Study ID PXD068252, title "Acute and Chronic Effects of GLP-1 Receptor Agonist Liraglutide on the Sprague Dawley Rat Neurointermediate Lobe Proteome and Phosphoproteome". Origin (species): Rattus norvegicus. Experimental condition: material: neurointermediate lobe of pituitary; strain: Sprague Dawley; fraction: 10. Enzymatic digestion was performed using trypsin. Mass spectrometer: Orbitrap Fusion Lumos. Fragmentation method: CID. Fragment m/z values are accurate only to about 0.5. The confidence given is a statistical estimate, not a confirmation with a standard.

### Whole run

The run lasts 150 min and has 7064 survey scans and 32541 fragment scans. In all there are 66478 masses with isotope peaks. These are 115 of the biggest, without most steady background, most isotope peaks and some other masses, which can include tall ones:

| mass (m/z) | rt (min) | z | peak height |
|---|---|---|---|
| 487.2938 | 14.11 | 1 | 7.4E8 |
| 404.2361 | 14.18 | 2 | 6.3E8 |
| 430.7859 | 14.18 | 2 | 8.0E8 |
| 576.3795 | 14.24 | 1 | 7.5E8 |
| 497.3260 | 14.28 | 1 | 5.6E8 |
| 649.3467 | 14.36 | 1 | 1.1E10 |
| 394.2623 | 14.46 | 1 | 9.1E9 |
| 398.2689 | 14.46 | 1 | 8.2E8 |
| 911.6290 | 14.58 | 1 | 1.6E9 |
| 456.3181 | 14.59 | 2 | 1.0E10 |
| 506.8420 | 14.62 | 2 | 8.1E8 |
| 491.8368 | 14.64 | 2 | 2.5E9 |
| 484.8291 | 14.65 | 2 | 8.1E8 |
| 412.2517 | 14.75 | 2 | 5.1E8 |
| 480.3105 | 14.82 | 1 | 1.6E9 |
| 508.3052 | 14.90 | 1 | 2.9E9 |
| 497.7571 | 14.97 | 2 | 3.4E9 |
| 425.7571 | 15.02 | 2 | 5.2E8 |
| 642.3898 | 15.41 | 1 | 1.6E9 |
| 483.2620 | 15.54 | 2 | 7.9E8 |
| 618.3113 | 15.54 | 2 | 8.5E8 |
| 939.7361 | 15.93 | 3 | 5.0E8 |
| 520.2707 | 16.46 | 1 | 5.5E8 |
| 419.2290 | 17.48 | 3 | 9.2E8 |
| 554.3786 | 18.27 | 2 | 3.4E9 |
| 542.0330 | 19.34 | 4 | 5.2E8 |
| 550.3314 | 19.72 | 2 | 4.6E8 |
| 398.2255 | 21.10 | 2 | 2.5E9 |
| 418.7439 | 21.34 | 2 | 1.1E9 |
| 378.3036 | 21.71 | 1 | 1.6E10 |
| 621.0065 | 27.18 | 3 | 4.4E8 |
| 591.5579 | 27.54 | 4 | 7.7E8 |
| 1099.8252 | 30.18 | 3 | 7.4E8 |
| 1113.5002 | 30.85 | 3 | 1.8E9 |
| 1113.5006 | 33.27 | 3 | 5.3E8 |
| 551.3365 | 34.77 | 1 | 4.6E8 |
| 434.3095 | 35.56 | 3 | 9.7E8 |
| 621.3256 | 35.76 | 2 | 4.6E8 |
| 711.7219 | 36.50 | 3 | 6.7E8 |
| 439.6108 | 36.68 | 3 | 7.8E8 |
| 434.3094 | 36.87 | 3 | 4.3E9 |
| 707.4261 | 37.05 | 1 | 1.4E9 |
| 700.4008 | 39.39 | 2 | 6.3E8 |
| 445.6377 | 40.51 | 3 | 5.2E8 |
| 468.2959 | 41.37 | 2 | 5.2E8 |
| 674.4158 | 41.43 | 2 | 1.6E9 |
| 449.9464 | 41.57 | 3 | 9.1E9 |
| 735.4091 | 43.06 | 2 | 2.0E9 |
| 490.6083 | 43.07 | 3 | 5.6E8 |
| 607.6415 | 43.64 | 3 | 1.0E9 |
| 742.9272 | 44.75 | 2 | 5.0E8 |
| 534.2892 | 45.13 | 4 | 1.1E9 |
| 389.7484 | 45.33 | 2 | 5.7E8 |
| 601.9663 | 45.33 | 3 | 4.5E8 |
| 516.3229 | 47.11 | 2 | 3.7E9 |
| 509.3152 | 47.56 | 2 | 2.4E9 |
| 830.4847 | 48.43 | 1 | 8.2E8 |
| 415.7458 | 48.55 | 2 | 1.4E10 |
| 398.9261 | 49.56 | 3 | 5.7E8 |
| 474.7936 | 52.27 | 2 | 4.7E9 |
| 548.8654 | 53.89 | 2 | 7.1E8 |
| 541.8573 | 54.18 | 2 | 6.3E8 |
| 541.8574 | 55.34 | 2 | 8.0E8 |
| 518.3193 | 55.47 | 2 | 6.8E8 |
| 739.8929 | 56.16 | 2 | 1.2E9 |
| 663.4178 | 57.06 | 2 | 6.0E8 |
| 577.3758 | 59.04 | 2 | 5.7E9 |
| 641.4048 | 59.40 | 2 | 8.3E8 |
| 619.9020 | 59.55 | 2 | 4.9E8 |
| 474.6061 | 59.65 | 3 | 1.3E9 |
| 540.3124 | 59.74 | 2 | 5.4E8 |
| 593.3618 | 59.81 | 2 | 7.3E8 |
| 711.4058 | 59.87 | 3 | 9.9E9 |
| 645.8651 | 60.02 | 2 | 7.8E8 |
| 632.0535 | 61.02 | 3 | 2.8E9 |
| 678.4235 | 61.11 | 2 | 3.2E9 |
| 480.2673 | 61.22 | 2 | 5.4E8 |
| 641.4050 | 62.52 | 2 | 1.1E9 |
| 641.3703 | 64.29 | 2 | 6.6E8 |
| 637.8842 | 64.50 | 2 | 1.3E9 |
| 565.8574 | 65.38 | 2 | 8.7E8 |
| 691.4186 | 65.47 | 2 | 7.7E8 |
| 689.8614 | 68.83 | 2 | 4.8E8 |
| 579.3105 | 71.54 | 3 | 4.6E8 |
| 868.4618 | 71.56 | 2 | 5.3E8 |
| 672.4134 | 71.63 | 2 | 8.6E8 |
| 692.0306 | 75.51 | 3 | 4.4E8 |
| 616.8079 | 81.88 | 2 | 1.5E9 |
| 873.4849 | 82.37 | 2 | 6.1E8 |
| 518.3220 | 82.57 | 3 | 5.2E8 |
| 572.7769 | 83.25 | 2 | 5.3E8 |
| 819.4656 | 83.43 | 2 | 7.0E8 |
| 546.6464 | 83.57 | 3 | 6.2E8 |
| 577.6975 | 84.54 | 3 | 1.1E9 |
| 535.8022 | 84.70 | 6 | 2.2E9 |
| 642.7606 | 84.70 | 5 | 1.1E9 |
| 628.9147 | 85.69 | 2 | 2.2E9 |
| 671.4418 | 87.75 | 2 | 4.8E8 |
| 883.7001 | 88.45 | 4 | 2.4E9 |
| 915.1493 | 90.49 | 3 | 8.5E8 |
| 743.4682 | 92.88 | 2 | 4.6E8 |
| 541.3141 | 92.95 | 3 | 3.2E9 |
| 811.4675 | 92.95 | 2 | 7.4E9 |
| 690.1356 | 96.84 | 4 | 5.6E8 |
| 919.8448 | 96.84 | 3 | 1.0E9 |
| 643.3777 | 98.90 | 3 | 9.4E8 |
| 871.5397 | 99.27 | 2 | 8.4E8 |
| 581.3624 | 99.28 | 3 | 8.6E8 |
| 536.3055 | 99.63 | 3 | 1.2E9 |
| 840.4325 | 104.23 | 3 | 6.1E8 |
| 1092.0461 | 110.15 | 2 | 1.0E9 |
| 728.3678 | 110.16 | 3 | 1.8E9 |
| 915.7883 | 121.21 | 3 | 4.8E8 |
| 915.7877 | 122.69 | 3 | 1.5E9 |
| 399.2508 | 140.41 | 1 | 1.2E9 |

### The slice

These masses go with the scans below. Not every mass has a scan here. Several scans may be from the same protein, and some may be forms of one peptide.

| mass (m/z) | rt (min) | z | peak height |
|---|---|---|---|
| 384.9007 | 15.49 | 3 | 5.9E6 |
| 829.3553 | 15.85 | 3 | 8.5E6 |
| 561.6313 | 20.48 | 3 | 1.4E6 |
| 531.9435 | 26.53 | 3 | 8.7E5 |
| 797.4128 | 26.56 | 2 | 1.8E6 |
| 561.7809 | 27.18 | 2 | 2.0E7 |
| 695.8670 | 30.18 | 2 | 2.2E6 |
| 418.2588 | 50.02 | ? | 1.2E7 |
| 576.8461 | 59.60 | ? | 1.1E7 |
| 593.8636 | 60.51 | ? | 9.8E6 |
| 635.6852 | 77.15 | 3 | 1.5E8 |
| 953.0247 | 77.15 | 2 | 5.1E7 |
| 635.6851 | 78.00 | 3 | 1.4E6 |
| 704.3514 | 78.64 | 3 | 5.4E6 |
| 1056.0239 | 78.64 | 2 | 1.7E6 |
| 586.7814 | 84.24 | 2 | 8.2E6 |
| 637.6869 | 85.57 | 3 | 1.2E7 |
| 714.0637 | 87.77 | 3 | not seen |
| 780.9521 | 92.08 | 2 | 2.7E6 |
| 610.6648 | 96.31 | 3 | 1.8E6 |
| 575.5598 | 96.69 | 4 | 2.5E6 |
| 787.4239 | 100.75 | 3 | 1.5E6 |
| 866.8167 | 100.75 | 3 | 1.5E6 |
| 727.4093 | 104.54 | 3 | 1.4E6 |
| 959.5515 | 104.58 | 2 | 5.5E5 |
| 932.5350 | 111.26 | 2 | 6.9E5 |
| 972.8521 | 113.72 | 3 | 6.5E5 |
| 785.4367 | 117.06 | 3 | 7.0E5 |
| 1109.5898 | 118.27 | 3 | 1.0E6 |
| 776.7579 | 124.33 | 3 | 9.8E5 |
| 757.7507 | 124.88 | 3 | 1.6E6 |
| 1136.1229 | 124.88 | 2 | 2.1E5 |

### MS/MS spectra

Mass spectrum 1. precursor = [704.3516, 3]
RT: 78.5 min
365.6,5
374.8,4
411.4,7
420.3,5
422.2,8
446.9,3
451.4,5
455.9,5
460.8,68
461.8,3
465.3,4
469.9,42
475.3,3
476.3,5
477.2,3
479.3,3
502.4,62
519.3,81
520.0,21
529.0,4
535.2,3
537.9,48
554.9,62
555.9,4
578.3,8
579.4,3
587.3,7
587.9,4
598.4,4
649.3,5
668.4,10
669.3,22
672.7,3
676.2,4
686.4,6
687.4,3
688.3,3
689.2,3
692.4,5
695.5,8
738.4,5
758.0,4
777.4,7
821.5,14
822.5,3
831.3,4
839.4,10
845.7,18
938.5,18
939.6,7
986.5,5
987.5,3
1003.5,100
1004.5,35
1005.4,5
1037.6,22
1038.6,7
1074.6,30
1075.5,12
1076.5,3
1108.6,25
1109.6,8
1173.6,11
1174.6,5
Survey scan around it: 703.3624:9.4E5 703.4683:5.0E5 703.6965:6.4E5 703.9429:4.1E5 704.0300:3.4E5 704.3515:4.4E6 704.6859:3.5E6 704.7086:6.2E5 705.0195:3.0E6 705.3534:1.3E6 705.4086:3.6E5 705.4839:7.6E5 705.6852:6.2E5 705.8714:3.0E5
Fragment ions: [(422.2, "y_3"), (535.2, "y_4"), (649.3, "y_5"), (777.4, "y_6"), (1003.5, "y_8"), (502.4, "y_8^2"), (1074.6, "y_9"), (537.9, "y_9^2"), (1173.6, "y_10"), (587.3, "y_10^2"), (465.3, "b_1"), (578.3, "b_2"), (738.4, "b_3"), (839.4, "b_4"), (938.5, "b_5"), (469.9, "b_5^2"), (1037.6, "b_6"), (519.3, "b_6^2"), (1108.6, "b_7"), (554.9, "b_7^2"), (845.7, "b_12^2"), (821.5, "b_4-18"), (579.4, "b_2 13C"), (822.5, "b_4-18 13C"), (939.6, "b_5 13C"), (1004.5, "y_8 13C"), (1038.6, "b_6 13C"), (1075.5, "y_9 13C"), (1109.6, "b_7 13C"), (1174.6, "y_10 13C")]
Possible peptides:
#1 [+304.2071]-C[+57.0215]IC[+57.0215]TVVAPEQNLC[+57.0215]SR (confidence 99%)
From: Noelin-3 (Olfm3, P63057)

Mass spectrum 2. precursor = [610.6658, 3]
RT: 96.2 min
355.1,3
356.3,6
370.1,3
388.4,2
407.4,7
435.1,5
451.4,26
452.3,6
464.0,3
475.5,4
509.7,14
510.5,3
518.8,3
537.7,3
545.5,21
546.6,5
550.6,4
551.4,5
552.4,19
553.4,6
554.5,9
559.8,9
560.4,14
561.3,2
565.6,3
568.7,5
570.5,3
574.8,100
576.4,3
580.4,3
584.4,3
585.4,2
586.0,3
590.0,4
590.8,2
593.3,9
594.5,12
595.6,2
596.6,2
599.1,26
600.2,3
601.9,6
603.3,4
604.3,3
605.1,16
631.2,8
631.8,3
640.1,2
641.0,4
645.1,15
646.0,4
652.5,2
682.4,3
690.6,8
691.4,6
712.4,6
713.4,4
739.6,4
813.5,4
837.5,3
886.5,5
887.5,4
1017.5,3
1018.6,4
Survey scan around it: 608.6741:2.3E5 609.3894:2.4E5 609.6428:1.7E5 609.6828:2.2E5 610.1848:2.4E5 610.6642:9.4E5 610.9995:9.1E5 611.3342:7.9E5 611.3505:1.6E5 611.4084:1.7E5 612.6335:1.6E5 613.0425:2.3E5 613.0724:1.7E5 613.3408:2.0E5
Fragment ions: [(451.4, "y_1"), (552.4, "y_2"), (712.4, "y_3"), (813.5, "y_4"), (652.5, "b_3"), (739.6, "b_4"), (886.5, "b_5"), (1017.5, "b_6"), (509.7, "b_6^2"), (559.8, "b_7^2"), (605.1, "parent-18^3"), (452.3, "y_1 13C"), (553.4, "y_2 13C"), (713.4, "y_3 13C")]
Possible peptides:
#1 [+304.2071]-YALSFMTC[+57.0215]TK[+304.2071] (confidence 99%)
From: Peptidylglycine alpha-amidating monooxygenase (Pam, P14925)

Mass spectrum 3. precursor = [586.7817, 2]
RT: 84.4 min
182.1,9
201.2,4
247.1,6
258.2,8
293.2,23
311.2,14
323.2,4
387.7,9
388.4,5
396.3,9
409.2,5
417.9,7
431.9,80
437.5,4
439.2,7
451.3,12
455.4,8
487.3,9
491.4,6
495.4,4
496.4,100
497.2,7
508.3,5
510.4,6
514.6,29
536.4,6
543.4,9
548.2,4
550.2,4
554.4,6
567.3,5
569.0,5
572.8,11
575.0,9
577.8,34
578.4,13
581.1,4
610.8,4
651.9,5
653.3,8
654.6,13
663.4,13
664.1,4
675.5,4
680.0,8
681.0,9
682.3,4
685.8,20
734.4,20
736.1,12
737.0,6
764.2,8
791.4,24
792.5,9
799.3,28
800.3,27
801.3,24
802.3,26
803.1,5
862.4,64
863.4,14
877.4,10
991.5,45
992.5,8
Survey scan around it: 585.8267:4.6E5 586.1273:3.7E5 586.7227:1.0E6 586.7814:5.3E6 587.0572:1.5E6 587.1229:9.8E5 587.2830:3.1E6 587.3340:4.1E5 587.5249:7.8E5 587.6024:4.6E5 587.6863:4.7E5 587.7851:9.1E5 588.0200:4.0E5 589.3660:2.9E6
Fragment ions: [(182.1, "y_1"), (311.2, "y_2"), (439.2, "y_4"), (510.4, "y_5"), (682.3, "y_7"), (491.4, "b_1"), (663.4, "b_3"), (734.4, "b_4"), (791.4, "b_5"), (862.4, "b_6"), (991.5, "b_7"), (293.2, "y_2-18"), (577.8, "parent-18^2"), (792.5, "b_5 13C"), (863.4, "b_6 13C"), (992.5, "b_7 13C")]
Possible peptides:
#1 [+304.2071]-WGDAGAEY (confidence 99%)
From: Glyceraldehyde-3-phosphate dehydrogenase (Gapdh, P04797)

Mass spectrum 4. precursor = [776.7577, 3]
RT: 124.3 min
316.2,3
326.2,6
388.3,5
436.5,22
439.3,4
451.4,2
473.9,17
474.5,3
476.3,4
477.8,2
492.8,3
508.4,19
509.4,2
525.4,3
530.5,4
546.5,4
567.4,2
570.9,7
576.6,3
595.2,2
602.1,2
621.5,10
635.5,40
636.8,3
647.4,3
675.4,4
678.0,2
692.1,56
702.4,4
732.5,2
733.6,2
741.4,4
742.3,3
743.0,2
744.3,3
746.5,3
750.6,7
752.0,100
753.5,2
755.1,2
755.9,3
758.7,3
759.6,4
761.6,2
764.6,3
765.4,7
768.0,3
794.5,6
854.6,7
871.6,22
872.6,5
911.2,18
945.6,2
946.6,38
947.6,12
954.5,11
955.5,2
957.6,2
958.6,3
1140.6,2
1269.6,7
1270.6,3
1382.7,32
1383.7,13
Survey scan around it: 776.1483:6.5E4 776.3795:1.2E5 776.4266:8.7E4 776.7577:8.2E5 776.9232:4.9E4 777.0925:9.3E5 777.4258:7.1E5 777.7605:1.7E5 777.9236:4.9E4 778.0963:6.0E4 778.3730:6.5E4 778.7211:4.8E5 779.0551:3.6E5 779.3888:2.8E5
Fragment ions: [(508.4, "y_2"), (621.5, "y_3"), (750.6, "y_4"), (946.6, "y_6"), (473.9, "y_6^2"), (530.5, "y_7^2"), (768.0, "y_10^2"), (647.4, "b_3"), (794.5, "b_4"), (954.5, "b_5"), (1140.6, "b_6"), (1269.6, "b_7"), (635.5, "b_7^2"), (1382.7, "b_8"), (692.1, "b_8^2"), (854.6, "b_11^2"), (911.2, "b_12^2"), (733.6, "y_4-17"), (509.4, "y_2 13C"), (947.6, "y_6 13C"), (955.5, "b_5 13C"), (1270.6, "b_7 13C"), (1383.7, "b_8 13C")]
Possible peptides:
#1 [+304.2071]-DNLFC[+57.0215]WEIPVEIK[+304.2071]G (confidence 99%)
From: NPC intracellular cholesterol transporter 2 (Npc2, F7FJQ3)

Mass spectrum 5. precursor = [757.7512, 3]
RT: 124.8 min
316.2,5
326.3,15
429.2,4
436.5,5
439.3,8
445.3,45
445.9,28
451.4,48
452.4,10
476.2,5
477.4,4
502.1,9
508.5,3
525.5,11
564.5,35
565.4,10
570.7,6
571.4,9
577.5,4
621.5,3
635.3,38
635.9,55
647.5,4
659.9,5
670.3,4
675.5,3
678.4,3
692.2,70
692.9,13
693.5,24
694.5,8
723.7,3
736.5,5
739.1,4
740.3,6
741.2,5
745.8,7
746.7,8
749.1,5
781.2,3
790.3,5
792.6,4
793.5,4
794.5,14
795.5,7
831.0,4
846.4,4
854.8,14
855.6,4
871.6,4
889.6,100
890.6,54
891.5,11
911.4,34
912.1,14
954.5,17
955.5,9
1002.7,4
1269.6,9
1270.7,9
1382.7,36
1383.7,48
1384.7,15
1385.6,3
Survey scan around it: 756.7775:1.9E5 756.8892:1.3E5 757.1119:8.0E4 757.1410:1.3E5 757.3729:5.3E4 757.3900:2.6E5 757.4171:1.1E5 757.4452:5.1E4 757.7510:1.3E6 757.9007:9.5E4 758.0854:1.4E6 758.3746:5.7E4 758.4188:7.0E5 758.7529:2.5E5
Relative to scan 4, this peptide measures about 57.02 Da lighter. The peaks in common include scan 4's b_4, b_5, b_7, b_7^2, b_8, b_8^2, b_11^2 and b_12^2. Shifted by that mass, divided by the ion's charge: that scan's y_2 to 451.4 (y_1 here), y_3 to 564.5 (y_2 here), y_4 to 693.5 (y_3 here), y_6 to 889.6 (y_5 here), y_6^2 to 445.3 (y_5^2 here).
Fragment ions: [(451.4, "y_1"), (564.5, "y_2"), (693.5, "y_3"), (792.6, "y_4"), (889.6, "y_5"), (445.3, "y_5^2"), (1002.7, "y_6"), (502.1, "y_6^2"), (647.5, "b_3"), (794.5, "b_4"), (954.5, "b_5"), (570.7, "b_6^2"), (1269.6, "b_7"), (635.3, "b_7^2"), (1382.7, "b_8"), (692.2, "b_8^2"), (740.3, "b_9^2"), (854.8, "b_11^2"), (911.4, "b_12^2"), (675.5, "y_3-18"), (871.6, "y_5-18"), (452.4, "y_1 13C"), (565.4, "y_2 13C"), (694.5, "y_3 13C"), (795.5, "b_4 13C"), (890.6, "y_5 13C"), (955.5, "b_5 13C"), (1270.7, "b_7 13C")]
Possible peptides:
#1 [+304.2071]-DNLFC[+57.0215]WEIPVEIK[+304.2071] (confidence 99%)
From: NPC intracellular cholesterol transporter 2 (Npc2, F7FJQ3)

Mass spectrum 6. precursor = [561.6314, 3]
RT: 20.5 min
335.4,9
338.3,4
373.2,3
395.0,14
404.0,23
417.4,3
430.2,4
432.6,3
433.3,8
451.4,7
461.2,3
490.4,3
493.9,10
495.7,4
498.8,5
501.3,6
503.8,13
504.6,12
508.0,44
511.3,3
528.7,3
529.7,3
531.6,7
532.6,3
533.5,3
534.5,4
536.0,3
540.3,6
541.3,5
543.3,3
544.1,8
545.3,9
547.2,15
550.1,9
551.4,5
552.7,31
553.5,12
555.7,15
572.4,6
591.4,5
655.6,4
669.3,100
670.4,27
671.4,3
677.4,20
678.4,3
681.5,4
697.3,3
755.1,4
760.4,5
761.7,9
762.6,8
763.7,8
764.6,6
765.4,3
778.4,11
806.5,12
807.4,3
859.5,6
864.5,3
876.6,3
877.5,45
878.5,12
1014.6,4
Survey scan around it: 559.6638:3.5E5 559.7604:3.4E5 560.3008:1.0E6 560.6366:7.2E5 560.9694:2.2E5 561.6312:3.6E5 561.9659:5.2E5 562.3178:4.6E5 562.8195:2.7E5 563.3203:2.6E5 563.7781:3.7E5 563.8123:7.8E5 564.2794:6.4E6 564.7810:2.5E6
Fragment ions: [(373.2, "y_3"), (501.3, "y_4"), (572.4, "y_5"), (669.3, "y_6"), (335.4, "y_6^2"), (806.5, "y_7"), (404.0, "y_7^2"), (503.8, "y_9^2"), (433.3, "b_1"), (677.4, "b_3"), (778.4, "b_4"), (877.5, "b_5"), (1014.6, "b_6"), (508.0, "b_6^2"), (395.0, "y_7-18^2"), (545.3, "b_2-17"), (760.4, "b_4-18"), (859.5, "b_5-18"), (555.7, "parent-18^3"), (670.4, "y_6 13C"), (678.4, "b_3 13C"), (807.4, "y_7 13C"), (878.5, "b_5 13C")]
Possible peptides:
#1 [+304.2071]-QEDTVHPAQTPR (confidence 99%)
From: Protein fuzzy homolog (Fuz, Q3B756)

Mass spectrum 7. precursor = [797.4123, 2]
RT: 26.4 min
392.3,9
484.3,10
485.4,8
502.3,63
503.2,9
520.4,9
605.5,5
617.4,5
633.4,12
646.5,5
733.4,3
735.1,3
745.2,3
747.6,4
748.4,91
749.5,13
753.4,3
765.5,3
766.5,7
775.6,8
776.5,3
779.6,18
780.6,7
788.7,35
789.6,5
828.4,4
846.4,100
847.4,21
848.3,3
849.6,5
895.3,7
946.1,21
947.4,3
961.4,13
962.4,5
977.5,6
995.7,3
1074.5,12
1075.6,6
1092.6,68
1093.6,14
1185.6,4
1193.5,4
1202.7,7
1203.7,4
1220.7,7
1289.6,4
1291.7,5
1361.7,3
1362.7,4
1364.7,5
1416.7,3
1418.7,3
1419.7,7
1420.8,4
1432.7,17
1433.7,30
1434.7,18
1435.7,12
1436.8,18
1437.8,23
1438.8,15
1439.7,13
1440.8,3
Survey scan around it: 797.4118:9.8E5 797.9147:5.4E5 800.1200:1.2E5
Fragment ions: [(502.3, "y_4"), (617.4, "y_5"), (846.4, "y_7"), (961.4, "y_8"), (1074.5, "y_9"), (392.3, "b_1"), (520.4, "b_2"), (633.4, "b_3"), (748.4, "b_4"), (849.6, "b_5"), (977.5, "b_6"), (1092.6, "b_7"), (1220.7, "b_8"), (1291.7, "b_9"), (1419.7, "b_10"), (484.3, "y_4-18"), (828.4, "y_7-18"), (1185.6, "y_10-17"), (605.5, "a_3"), (788.7, "parent-18^2"), (503.2, "y_4 13C"), (749.5, "b_4 13C"), (847.4, "y_7 13C"), (962.4, "y_8 13C"), (1093.6, "b_7 13C"), (1420.8, "b_10 13C")]
Possible peptides:
#1 [+304.2071]-SQLDTQDQAQR (confidence 99%)
From: Probable arginine--tRNA ligase, mitochondrial (Rars2, B0BNA3)

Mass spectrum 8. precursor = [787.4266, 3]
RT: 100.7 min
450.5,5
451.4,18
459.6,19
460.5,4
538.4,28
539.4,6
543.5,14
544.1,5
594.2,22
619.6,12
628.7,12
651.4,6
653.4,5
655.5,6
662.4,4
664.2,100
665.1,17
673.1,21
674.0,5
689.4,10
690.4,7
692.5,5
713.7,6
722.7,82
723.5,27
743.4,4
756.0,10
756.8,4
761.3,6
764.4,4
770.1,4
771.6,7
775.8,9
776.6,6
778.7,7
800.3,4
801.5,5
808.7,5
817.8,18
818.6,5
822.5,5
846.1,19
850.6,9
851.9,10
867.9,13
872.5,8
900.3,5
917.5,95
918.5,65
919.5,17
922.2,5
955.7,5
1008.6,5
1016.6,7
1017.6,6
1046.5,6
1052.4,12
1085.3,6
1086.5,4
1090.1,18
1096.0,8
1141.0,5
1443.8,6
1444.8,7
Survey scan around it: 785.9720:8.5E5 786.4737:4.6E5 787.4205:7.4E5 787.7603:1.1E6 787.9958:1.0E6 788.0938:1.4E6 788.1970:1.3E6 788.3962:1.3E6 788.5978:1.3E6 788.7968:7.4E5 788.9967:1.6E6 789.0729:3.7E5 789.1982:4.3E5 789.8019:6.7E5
Fragment ions: [(917.5, "y_8"), (459.6, "y_8^2"), (1016.6, "y_9"), (808.7, "b_4"), (543.5, "b_6^2"), (673.1, "b_9^2"), (1443.8, "b_10"), (722.7, "b_10^2"), (664.2, "b_9-18^2"), (918.5, "y_8 13C")]
Possible peptides:
#1 [+304.2071]-LYVQNYTSAVPGTC[+57.0215]LTIR (confidence 90%)
From: Sorting nexin-27 (Snx27, Q8K4V4)

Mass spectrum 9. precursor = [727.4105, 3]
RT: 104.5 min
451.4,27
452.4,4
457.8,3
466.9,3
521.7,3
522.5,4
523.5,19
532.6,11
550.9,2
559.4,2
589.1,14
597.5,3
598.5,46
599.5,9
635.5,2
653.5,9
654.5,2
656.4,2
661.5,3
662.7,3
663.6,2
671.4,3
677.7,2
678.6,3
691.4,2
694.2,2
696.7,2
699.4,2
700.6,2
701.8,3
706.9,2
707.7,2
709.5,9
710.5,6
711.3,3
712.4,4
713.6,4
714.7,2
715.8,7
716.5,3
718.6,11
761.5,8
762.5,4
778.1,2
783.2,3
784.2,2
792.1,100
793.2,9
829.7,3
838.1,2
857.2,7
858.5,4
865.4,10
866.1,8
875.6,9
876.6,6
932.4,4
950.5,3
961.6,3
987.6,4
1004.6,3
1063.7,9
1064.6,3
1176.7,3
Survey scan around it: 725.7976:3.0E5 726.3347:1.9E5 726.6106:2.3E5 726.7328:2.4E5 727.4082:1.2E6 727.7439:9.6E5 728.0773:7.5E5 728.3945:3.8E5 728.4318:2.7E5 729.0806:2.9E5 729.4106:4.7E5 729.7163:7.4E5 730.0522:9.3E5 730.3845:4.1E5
Fragment ions: [(451.4, "y_1"), (598.5, "y_2"), (761.5, "y_3"), (875.6, "y_4"), (1004.6, "y_5"), (559.4, "y_6^2"), (661.5, "b_3"), (950.5, "b_6"), (1063.7, "b_7"), (532.6, "b_7^2"), (1176.7, "b_8"), (589.1, "b_8^2"), (653.5, "b_9^2"), (792.1, "b_11^2"), (865.4, "b_12^2"), (858.5, "y_4-17"), (987.6, "y_5-17"), (523.5, "b_7-18^2"), (452.4, "y_1 13C"), (599.5, "y_2 13C"), (876.6, "y_4 13C"), (1064.6, "b_7 13C")]
Possible peptides:
#1 [+304.2071]-QVETSTILENYFK[+304.2071] (confidence 99%)
From: Neurobeachin-like 1 (Nbeal1, A0A8I6AQT8)

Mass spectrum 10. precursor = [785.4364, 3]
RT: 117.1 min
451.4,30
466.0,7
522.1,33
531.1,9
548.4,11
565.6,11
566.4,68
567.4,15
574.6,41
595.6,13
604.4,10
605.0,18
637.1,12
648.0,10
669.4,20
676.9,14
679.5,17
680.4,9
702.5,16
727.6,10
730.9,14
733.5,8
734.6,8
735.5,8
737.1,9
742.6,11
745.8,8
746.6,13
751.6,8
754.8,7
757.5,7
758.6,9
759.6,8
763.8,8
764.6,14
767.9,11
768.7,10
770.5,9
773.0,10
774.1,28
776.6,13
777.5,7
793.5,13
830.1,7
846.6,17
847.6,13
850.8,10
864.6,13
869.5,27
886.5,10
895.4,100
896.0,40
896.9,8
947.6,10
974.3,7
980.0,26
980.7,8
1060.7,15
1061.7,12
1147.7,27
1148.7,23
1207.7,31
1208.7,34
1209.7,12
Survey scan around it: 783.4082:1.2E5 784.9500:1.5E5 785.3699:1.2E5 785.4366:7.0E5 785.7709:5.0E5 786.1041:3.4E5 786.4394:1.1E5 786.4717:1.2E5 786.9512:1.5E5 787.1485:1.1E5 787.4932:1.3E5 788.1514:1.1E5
Fragment ions: [(451.4, "y_1"), (566.4, "y_2"), (679.5, "y_3"), (793.5, "y_4"), (864.6, "y_5"), (1147.7, "y_8"), (574.6, "y_8^2"), (648.0, "y_9^2"), (754.8, "y_11^2"), (733.5, "b_3"), (846.6, "b_4"), (947.6, "b_5"), (1060.7, "b_6"), (1207.7, "b_7"), (604.4, "b_7^2"), (895.4, "b_13^2"), (548.4, "y_2-18"), (737.1, "b_10-18^2"), (567.4, "y_2 13C"), (680.4, "y_3 13C"), (1061.7, "b_6 13C"), (1148.7, "y_8 13C")]
Possible peptides:
#1 [+304.2071]-LEWLTLM[+15.9949]PDAANLDK[+304.2071] (confidence 99%)
From: Extended synaptotagmin 2 (Esyt2, A0ABK0L8J3)

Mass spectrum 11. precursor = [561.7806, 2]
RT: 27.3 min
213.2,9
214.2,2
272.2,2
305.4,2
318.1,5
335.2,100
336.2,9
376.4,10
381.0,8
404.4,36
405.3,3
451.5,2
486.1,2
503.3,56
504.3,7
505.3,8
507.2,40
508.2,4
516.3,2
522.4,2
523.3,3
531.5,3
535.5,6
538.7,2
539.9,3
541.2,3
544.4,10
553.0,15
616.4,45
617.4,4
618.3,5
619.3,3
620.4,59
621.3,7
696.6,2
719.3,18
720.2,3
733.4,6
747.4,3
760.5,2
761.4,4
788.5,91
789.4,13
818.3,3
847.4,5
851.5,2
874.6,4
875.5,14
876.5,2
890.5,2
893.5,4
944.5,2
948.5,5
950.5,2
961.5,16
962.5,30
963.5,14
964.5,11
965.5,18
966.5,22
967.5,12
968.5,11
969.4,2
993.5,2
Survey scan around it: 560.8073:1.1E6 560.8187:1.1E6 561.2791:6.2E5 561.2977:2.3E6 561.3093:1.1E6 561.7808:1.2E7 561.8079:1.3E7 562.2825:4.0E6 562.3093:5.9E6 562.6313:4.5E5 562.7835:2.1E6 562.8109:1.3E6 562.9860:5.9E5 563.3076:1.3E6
Fragment ions: [(272.2, "y_2"), (503.3, "y_4"), (618.3, "y_5"), (747.4, "y_6"), (376.4, "b_1"), (505.3, "b_2"), (620.4, "b_3"), (851.5, "b_5"), (948.5, "b_6"), (553.0, "parent-18^2"), (504.3, "y_4 13C"), (619.3, "y_5 13C"), (621.3, "b_3 13C")]
Possible peptides:
#1 [+304.2071]-AEDAC[+57.0215]PR (confidence 98%)
From: T-cell leukemia translocation altered (Tcta, A0ABK0M560)

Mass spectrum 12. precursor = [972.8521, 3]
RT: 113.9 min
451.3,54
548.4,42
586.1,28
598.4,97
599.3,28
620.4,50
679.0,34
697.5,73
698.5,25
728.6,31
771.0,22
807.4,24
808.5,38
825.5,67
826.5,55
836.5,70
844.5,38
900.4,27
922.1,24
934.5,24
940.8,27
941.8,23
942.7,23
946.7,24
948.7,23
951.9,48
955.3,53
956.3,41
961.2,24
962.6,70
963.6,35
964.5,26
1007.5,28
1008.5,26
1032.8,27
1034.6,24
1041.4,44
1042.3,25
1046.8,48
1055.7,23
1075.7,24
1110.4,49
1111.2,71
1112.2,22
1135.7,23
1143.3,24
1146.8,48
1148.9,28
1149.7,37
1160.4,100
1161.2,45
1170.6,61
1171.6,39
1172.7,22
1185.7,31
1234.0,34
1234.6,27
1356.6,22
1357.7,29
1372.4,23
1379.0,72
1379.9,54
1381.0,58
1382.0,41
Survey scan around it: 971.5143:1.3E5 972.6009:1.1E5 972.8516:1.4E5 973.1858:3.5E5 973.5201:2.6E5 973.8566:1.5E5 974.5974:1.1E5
Fragment ions: [(451.3, "y_1"), (598.4, "y_2"), (697.5, "y_3"), (825.5, "y_4"), (962.6, "y_5"), (1075.7, "y_6"), (1146.8, "y_7"), (1041.4, "y_15^2"), (620.4, "b_3"), (1007.5, "b_7"), (1170.6, "b_8"), (1356.6, "b_9"), (728.6, "b_10^2"), (1046.8, "b_16^2"), (1110.4, "b_17^2"), (1160.4, "b_18^2"), (1234.0, "b_19^2"), (946.7, "y_13-18^2"), (836.5, "b_12^2 or b_5"), (599.3, "y_2 13C"), (698.5, "y_3 13C"), (963.6, "y_5 13C"), (1171.6, "b_8 13C")]
Possible peptides:
#1 [+304.2071]-SIDTDGNYWVTDVALHQVFK[+304.2071] (confidence 99%)
From: Peptidylglycine alpha-amidating monooxygenase (Pam, P14925)

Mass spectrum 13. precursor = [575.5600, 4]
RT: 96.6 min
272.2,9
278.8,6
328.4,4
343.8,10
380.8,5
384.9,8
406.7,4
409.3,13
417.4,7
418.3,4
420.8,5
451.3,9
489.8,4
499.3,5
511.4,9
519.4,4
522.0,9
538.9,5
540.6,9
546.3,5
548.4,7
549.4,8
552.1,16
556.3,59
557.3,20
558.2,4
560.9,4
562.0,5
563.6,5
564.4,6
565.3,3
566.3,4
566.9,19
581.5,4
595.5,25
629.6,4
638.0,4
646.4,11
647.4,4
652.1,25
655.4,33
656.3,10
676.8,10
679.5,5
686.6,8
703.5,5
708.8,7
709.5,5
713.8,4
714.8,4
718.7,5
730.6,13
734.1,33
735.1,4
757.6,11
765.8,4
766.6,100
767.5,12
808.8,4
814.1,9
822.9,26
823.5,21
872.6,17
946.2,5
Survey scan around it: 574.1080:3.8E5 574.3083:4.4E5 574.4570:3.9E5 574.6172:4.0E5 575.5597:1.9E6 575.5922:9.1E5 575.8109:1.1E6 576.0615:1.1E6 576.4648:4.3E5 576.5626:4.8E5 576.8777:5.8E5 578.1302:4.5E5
Fragment ions: [(272.2, "y_2"), (409.3, "y_3"), (556.3, "y_4"), (655.4, "y_5"), (384.9, "y_6^2"), (730.6, "y_12^2"), (552.1, "y_14^3"), (646.4, "b_3"), (703.5, "b_4"), (522.0, "b_7^2"), (595.5, "b_8^2"), (652.1, "b_9^2"), (766.6, "b_11^2"), (822.9, "b_12^2"), (872.6, "b_13^2"), (946.2, "b_14^2"), (676.8, "b_15^3"), (757.6, "b_11-18^2"), (814.1, "b_12-18^2"), (557.3, "y_4 13C"), (647.4, "b_3 13C"), (656.3, "y_5 13C")]
Possible peptides:
#1 [+304.2071]-VLEGHSDFINDLVFHPR (confidence 99%)
From: Nucleoporin 37 (Nup37, A0A8I6GDJ4)

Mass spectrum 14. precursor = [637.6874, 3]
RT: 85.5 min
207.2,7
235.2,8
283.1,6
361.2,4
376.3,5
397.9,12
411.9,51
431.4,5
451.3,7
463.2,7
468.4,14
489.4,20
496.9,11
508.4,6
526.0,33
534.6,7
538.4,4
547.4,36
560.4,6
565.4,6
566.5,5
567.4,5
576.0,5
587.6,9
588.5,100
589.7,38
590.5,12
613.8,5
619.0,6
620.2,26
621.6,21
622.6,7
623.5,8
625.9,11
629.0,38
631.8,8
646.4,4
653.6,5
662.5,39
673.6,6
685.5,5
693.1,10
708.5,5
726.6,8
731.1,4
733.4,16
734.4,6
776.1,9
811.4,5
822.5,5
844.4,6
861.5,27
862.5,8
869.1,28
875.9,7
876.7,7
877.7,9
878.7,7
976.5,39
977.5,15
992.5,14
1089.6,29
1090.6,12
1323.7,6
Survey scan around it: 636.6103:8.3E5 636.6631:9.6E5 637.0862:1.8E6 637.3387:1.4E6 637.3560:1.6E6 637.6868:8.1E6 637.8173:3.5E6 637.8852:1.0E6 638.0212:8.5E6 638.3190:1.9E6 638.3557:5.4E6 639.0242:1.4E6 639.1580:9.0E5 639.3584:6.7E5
Fragment ions: [(361.2, "y_3"), (620.2, "y_5"), (733.4, "y_6"), (861.5, "y_7"), (431.4, "y_7^2"), (976.5, "y_8"), (1089.6, "y_9"), (613.8, "y_10^2"), (1323.7, "y_11"), (662.5, "y_11^2"), (376.3, "b_1"), (489.4, "b_2"), (588.5, "b_3"), (685.5, "b_4"), (822.5, "b_5"), (411.9, "b_5^2"), (468.4, "b_6^2"), (526.0, "b_7^2"), (646.4, "b_9^2"), (726.6, "b_10^2"), (776.1, "b_11^2"), (811.4, "b_12^2"), (869.1, "b_13^2"), (844.4, "y_7-17"), (560.4, "a_3"), (589.7, "b_3 13C"), (734.4, "y_6 13C"), (862.5, "y_7 13C"), (977.5, "y_8 13C"), (1090.6, "y_9 13C")]
Possible peptides:
#1 [+304.2071]-ALVPHLDQLC[+57.0215]VADR (confidence 99%)
From: Peptidylglycine alpha-amidating monooxygenase (Pam, P14925)

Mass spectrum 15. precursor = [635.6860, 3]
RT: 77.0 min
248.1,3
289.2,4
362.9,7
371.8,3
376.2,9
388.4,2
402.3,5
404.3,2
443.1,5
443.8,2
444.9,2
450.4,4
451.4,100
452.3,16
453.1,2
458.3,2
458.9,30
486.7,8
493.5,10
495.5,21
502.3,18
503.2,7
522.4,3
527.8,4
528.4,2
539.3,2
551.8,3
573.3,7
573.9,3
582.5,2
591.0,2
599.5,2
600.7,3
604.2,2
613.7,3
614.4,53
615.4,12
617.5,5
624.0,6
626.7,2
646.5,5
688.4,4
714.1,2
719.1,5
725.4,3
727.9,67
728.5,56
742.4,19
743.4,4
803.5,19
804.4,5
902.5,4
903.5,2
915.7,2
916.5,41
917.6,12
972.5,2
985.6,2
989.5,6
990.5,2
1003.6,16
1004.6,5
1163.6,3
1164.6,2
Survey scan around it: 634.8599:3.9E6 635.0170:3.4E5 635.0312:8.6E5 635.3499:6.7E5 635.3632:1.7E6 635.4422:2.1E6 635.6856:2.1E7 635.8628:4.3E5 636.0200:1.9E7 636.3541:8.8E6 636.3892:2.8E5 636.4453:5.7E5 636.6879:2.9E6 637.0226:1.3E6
Fragment ions: [(451.4, "y_1"), (614.4, "y_2"), (742.4, "y_3"), (371.8, "y_3^2"), (902.5, "y_4"), (989.5, "y_5"), (495.5, "y_5^2"), (551.8, "y_6^2"), (404.3, "b_1"), (617.5, "b_3"), (688.4, "b_4"), (803.5, "b_5"), (402.3, "b_5^2"), (916.5, "b_6"), (458.9, "b_6^2"), (1003.6, "b_7"), (502.3, "b_7^2"), (1163.6, "b_8"), (646.5, "b_9^2"), (727.9, "b_10^2"), (725.4, "y_3-17"), (493.5, "b_7-18^2"), (573.3, "b_8-18^2"), (719.1, "b_10-18^2"), (376.2, "a_1"), (452.3, "y_1 13C"), (615.4, "y_2 13C"), (743.4, "y_3 13C"), (804.4, "b_5 13C"), (903.5, "y_4 13C"), (917.6, "b_6 13C"), (990.5, "y_5 13C"), (1004.6, "b_7 13C"), (1164.6, "b_8 13C")]
Possible peptides:
#1 [+304.2071]-VVNADISC[+57.0215]QYK[+304.2071] (confidence 99%)
From: Peptidylglycine alpha-amidating monooxygenase (Pam, P14925)

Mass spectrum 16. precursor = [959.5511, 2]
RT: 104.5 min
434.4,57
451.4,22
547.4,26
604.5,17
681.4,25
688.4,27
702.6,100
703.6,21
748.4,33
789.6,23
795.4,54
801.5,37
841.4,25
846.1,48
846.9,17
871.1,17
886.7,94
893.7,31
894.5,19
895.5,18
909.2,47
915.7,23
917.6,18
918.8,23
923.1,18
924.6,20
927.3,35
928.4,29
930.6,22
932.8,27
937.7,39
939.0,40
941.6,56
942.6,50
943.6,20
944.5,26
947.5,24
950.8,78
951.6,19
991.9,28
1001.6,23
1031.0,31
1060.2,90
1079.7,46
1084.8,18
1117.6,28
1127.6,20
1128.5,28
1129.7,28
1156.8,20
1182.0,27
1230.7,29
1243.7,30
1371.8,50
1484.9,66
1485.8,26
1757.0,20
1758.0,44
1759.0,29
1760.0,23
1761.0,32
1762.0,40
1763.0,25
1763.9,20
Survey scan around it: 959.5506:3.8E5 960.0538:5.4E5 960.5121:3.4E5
Fragment ions: [(688.4, "y_6"), (801.5, "y_7"), (1129.7, "y_10"), (1243.7, "y_11"), (1371.8, "y_13"), (1484.9, "y_14"), (434.4, "b_1"), (547.4, "b_2"), (604.5, "b_3"), (789.6, "b_5"), (917.6, "b_6"), (1117.6, "b_8"), (1230.7, "b_9"), (1001.6, "y_9 or b_7-17"), (950.8, "parent-18^2"), (1485.8, "y_14 13C")]
Possible peptides:
#1 [+304.2071]-ELGANQTVIASILER (confidence 99%)
From: Transcription termination factor 2, mitochondrial (Mterf2, Q5XIE2)

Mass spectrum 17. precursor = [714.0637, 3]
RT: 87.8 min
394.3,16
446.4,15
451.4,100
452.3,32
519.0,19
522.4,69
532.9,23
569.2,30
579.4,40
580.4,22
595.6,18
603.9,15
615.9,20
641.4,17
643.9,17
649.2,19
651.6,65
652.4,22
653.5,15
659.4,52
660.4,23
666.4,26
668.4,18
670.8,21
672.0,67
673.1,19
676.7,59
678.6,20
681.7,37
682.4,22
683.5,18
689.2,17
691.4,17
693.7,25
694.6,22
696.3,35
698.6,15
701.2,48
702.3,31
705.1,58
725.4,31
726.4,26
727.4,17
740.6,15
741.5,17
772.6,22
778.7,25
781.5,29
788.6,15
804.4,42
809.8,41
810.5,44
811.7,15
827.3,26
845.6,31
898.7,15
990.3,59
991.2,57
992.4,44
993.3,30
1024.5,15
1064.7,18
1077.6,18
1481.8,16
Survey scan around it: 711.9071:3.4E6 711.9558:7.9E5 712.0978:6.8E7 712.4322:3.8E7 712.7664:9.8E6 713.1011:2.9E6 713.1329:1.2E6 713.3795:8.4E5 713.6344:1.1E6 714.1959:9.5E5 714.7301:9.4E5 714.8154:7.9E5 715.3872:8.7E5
Fragment ions: [(451.4, "y_1"), (522.4, "y_2"), (659.4, "y_3"), (772.6, "y_4"), (615.9, "y_8^2"), (788.6, "y_11^2"), (1024.5, "b_6"), (1481.8, "b_10"), (741.5, "b_10^2"), (809.8, "b_11^2"), (845.6, "b_12^2"), (641.4, "y_3-18"), (781.5, "a_4"), (666.4, "y_9^2 or a_3"), (452.3, "y_1 13C"), (660.4, "y_3 13C")]
Possible peptides:
#1 [+304.2071]-LFEDTNLC[+57.0215]AIHAK[+304.2071] (confidence 99%)
From: Histone H3.1 (Q6LED0) (or a close relative)

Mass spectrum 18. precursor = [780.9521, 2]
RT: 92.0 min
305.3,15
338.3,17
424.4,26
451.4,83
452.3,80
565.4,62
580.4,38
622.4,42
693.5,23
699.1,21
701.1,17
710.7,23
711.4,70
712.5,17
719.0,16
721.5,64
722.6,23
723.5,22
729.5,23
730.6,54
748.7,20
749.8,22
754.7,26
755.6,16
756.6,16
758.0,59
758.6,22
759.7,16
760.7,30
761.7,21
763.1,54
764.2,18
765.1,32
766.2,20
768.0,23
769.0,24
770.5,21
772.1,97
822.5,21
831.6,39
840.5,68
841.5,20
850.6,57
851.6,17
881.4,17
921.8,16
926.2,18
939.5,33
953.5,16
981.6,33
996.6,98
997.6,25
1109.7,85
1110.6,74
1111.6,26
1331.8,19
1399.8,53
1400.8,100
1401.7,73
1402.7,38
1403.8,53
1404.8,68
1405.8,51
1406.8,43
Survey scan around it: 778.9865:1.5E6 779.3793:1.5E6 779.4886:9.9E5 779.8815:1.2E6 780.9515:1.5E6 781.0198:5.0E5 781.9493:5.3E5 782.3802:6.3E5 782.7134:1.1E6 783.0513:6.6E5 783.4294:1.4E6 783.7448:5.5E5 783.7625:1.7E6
Fragment ions: [(451.4, "y_1"), (580.4, "y_2"), (711.4, "y_3"), (840.5, "y_4"), (939.5, "y_5"), (996.6, "y_6"), (1109.7, "y_7"), (565.4, "b_2"), (622.4, "b_3"), (721.5, "b_4"), (850.6, "b_5"), (981.6, "b_6"), (424.4, "a_1"), (693.5, "y_3-18 or a_4"), (822.5, "y_4-18 or a_5"), (772.1, "parent-18^2"), (712.5, "y_3 13C"), (722.6, "b_4 13C"), (841.5, "y_4 13C"), (851.6, "b_5 13C"), (997.6, "y_6 13C")]
Possible peptides:
#1 [+304.2071]-FLGVEMEK[+304.2071] (confidence 99%)
From: IQ motif containing GTPase activating protein 2 (Iqgap2, A0A8I6AM38)

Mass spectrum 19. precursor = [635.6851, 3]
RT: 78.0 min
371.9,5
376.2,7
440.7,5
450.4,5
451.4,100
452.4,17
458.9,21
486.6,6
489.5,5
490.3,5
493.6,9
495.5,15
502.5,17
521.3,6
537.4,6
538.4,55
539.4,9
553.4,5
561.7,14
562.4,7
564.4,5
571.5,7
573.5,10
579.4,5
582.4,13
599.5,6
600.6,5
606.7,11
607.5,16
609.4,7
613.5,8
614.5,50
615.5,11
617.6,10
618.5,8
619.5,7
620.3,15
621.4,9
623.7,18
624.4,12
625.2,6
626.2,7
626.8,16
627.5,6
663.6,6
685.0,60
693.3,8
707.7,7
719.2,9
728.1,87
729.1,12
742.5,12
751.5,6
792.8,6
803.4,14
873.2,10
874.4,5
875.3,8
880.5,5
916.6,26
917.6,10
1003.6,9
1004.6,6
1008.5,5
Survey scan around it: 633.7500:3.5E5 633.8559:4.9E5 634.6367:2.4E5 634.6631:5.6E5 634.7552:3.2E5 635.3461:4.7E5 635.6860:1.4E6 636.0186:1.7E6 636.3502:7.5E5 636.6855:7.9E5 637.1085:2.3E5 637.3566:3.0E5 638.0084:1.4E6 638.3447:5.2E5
The same precursor as scan 15. Recurring here: scan 15's b_6^2, b_7, b_7^2, b_10^2, y_1, y_2, y_3 and y_5^2.
Fragment ions: [(451.4, "y_1"), (614.5, "y_2"), (742.5, "y_3"), (495.5, "y_5^2"), (609.4, "y_7^2"), (751.5, "y_10^2"), (617.6, "b_3"), (803.4, "b_5"), (916.6, "b_6"), (458.9, "b_6^2"), (1003.6, "b_7"), (502.5, "b_7^2"), (582.4, "b_8^2"), (728.1, "b_10^2"), (599.5, "b_3-18"), (573.5, "b_8-18^2"), (452.4, "y_1 13C"), (615.5, "y_2 13C"), (917.6, "b_6 13C"), (1004.6, "b_7 13C")]
Possible peptides:
#1 [+304.2071]-VVNADISC[+57.0215]QYK[+304.2071] (confidence 99%)
From: Peptidylglycine alpha-amidating monooxygenase (Pam, P14925)

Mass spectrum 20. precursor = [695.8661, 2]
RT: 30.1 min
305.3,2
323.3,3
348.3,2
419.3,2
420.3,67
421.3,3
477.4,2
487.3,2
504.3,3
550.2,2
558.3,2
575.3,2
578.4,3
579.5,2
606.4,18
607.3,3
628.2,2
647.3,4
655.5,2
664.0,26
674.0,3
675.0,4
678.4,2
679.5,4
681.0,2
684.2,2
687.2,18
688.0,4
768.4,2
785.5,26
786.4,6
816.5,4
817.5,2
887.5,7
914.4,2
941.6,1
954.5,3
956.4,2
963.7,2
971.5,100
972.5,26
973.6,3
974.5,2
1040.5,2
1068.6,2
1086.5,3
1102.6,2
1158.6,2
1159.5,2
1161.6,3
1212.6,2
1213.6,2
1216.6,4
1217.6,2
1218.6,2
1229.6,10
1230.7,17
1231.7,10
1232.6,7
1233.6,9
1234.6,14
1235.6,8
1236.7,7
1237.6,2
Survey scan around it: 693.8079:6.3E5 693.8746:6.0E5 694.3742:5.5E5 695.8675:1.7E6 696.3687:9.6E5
Fragment ions: [(504.3, "y_4"), (785.5, "y_7"), (971.5, "y_9"), (420.3, "b_1"), (606.4, "b_3"), (816.5, "b_5"), (887.5, "b_6"), (1102.6, "b_8"), (1216.6, "b_9"), (487.3, "y_4-17"), (768.4, "y_7-17"), (954.5, "y_9-17"), (578.4, "a_3"), (687.2, "parent-18^2"), (421.3, "b_1 13C"), (607.3, "b_3 13C"), (786.4, "y_7 13C"), (817.5, "b_5 13C"), (972.5, "y_9 13C"), (1217.6, "b_9 13C")]
Possible peptides:
#1 [+304.2071]-N[+0.9840]GEPLASQNR (confidence 98%)
From: Contactin-2 (Cntn2, P22063)

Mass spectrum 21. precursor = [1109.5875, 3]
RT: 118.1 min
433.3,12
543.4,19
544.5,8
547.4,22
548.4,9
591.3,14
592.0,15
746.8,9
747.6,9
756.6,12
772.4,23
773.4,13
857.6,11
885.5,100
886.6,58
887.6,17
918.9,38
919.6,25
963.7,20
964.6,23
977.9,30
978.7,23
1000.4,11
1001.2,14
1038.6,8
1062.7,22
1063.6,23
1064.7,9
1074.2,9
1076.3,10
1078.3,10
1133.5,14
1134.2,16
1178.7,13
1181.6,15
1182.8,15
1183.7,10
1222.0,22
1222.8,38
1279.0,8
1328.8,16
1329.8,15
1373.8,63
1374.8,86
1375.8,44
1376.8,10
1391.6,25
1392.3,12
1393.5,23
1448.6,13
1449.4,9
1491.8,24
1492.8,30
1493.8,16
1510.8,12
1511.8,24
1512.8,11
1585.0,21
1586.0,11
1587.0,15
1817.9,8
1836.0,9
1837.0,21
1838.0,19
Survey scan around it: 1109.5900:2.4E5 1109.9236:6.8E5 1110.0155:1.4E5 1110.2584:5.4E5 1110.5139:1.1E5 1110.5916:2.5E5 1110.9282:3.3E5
Fragment ions: [(543.4, "y_5"), (963.7, "y_9"), (1062.7, "y_10"), (1373.8, "y_13"), (1510.8, "y_14"), (1836.0, "y_17"), (918.9, "y_17^2"), (1000.4, "y_18^2"), (1222.0, "y_22^2"), (433.3, "b_1"), (772.4, "b_4"), (885.5, "b_5"), (1181.6, "b_8"), (1328.8, "b_9"), (1491.8, "b_10"), (977.9, "b_14^2"), (1133.5, "b_17^2"), (1182.8, "b_18^2"), (964.6, "b_6-18"), (857.6, "a_5"), (547.4, "b_2 or y_15^3"), (544.5, "y_5 13C"), (773.4, "b_4 13C"), (886.6, "b_5 13C"), (1329.8, "b_9 13C")]
Possible peptides:
#1 [+304.2071]-QNPQLPQAFYPVEHPVDVTFGDILAAR (confidence 99%)
From: Peptidylglycine alpha-amidating monooxygenase (Pam, P14925)

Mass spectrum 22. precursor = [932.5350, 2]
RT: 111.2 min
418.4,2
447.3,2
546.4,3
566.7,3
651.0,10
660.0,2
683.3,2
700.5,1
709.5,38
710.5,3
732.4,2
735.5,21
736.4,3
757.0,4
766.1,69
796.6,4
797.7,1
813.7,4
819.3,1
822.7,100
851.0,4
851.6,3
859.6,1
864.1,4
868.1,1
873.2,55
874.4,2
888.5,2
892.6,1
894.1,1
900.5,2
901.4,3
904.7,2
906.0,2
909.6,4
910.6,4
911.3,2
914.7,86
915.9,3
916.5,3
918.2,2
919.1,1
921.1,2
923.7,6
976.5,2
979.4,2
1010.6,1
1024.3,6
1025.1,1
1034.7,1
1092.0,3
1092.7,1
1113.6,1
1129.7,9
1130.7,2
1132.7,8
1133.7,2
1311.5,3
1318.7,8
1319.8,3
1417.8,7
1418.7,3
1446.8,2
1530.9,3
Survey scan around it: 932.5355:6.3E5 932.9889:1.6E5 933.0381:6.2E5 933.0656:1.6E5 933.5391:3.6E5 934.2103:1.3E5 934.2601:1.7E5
Fragment ions: [(447.3, "y_4"), (546.4, "y_5"), (732.4, "y_7"), (1129.7, "y_12"), (418.4, "b_1"), (735.5, "b_4"), (1132.7, "b_9"), (1318.7, "b_11"), (1417.8, "b_12"), (1530.9, "b_13"), (923.7, "parent-18^2"), (736.4, "b_4 13C"), (1130.7, "y_12 13C"), (1133.7, "b_9 13C"), (1319.8, "b_11 13C"), (1418.7, "b_12 13C")]
Possible peptides:
#1 [+304.2071]-LSTEPGSGVSVVLITT (confidence 90%)
From: Peptidylglycine alpha-amidating monooxygenase (Pam, P14925)

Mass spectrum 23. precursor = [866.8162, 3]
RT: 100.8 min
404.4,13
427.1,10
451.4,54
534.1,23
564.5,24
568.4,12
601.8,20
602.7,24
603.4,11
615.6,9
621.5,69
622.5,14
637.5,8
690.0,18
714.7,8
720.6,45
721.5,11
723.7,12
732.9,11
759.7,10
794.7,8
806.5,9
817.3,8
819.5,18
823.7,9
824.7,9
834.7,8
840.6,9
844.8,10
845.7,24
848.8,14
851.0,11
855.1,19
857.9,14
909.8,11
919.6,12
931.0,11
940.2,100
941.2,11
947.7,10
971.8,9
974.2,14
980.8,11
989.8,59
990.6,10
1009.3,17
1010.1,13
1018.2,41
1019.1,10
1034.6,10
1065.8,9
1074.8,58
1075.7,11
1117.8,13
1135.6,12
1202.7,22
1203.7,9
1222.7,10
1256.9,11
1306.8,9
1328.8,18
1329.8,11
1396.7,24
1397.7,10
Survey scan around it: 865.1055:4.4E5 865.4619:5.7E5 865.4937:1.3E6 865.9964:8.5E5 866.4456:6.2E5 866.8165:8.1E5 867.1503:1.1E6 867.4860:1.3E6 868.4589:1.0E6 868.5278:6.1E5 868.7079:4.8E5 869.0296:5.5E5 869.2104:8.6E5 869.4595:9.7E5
Fragment ions: [(451.4, "y_1"), (564.5, "y_2"), (621.5, "y_3"), (720.6, "y_4"), (819.5, "y_5"), (947.7, "y_6"), (1202.7, "y_9"), (601.8, "y_9^2"), (840.6, "y_14^2"), (806.5, "b_4"), (919.6, "b_5"), (1034.6, "b_6"), (1135.6, "b_7"), (1222.7, "b_8"), (1396.7, "b_10"), (940.2, "b_15^2"), (989.8, "b_16^2"), (1018.2, "b_17^2"), (1074.8, "b_18^2"), (690.0, "b_10-18^2"), (817.3, "b_13-18^2"), (931.0, "b_15-18^2"), (1065.8, "b_18-18^2"), (622.5, "y_3 13C"), (721.5, "y_4 13C"), (1203.7, "y_9 13C"), (1397.7, "b_10 13C")]
Possible peptides:
#1 [+304.2071]-QLMELDTSSSPSAQVVGLK[+304.2071] (confidence 99%)
From: Oxysterol-binding protein (Osbpl3, D3ZHZ3)

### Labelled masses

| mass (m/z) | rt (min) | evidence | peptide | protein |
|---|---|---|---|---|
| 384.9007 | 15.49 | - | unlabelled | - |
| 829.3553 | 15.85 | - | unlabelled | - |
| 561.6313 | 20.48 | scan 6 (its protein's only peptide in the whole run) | [+304.2071]-QEDTVHPAQTPR | Fuz (rests on one peptide) |
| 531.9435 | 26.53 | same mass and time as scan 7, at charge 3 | [+304.2071]-SQLDTQDQAQR | Rars2 |
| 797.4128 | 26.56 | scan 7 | [+304.2071]-SQLDTQDQAQR | Rars2 |
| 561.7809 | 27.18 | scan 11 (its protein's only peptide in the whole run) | [+304.2071]-AEDAC[+57.0215]PR | Tcta (rests on one peptide) |
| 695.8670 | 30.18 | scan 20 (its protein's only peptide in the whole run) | [+304.2071]-N[+0.9840]GEPLASQNR | Cntn2 (rests on one peptide) |
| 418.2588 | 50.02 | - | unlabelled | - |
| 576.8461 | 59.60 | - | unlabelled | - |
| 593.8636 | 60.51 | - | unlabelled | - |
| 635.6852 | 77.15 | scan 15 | [+304.2071]-VVNADISC[+57.0215]QYK[+304.2071] | Pam |
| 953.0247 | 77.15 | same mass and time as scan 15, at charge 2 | [+304.2071]-VVNADISC[+57.0215]QYK[+304.2071] | Pam |
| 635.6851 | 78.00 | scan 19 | [+304.2071]-VVNADISC[+57.0215]QYK[+304.2071] | Pam |
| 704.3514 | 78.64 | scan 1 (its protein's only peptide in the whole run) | [+304.2071]-C[+57.0215]IC[+57.0215]TVVAPEQNLC[+57.0215]SR | Olfm3 (rests on one peptide) |
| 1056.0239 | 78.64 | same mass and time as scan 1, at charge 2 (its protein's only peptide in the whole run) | [+304.2071]-C[+57.0215]IC[+57.0215]TVVAPEQNLC[+57.0215]SR | Olfm3 (rests on one peptide) |
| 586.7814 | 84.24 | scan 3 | [+304.2071]-WGDAGAEY | Gapdh |
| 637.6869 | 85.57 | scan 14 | [+304.2071]-ALVPHLDQLC[+57.0215]VADR | Pam |
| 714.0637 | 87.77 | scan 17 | [+304.2071]-LFEDTNLC[+57.0215]AIHAK[+304.2071] | Histone H3.1 (Q6LED0) (or a close relative) |
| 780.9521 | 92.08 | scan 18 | [+304.2071]-FLGVEMEK[+304.2071] | Iqgap2 |
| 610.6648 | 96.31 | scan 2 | [+304.2071]-YALSFMTC[+57.0215]TK[+304.2071] | Pam |
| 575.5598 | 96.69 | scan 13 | [+304.2071]-VLEGHSDFINDLVFHPR | Nup37 |
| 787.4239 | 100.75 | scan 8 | [+304.2071]-LYVQNYTSAVPGTC[+57.0215]LTIR | Snx27 |
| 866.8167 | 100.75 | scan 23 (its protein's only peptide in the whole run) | [+304.2071]-QLMELDTSSSPSAQVVGLK[+304.2071] | Osbpl3 (rests on one peptide) |
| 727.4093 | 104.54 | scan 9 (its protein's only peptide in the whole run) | [+304.2071]-QVETSTILENYFK[+304.2071] | Nbeal1 (rests on one peptide) |
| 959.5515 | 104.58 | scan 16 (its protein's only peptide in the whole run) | [+304.2071]-ELGANQTVIASILER | Mterf2 (rests on one peptide) |
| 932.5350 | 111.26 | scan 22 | [+304.2071]-LSTEPGSGVSVVLITT | Pam |
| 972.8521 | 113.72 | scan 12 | [+304.2071]-SIDTDGNYWVTDVALHQVFK[+304.2071] | Pam |
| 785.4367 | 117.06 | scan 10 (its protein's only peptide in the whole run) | [+304.2071]-LEWLTLM[+15.9949]PDAANLDK[+304.2071] | Esyt2 (rests on one peptide) |
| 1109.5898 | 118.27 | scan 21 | [+304.2071]-QNPQLPQAFYPVEHPVDVTFGDILAAR | Pam |
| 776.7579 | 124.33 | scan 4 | [+304.2071]-DNLFC[+57.0215]WEIPVEIK[+304.2071]G | Npc2 |
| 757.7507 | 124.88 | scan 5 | [+304.2071]-DNLFC[+57.0215]WEIPVEIK[+304.2071] | Npc2 |
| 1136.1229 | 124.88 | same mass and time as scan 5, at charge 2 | [+304.2071]-DNLFC[+57.0215]WEIPVEIK[+304.2071] | Npc2 |

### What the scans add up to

- Scans 2, 12, 14, 15, 19, 21 and 22: 6 peptides of Peptidylglycine alpha-amidating monooxygenase (Pam, P14925). These scans cover residues 220-230, 266-292, 327-336, 588-607, 693-706 and 859-874 of its 976 residues.
- Scans 4 and 5: 2 peptides of NPC intracellular cholesterol transporter 2 (Npc2, F7FJQ3). These scans cover residues 168-181 of its 181 residues.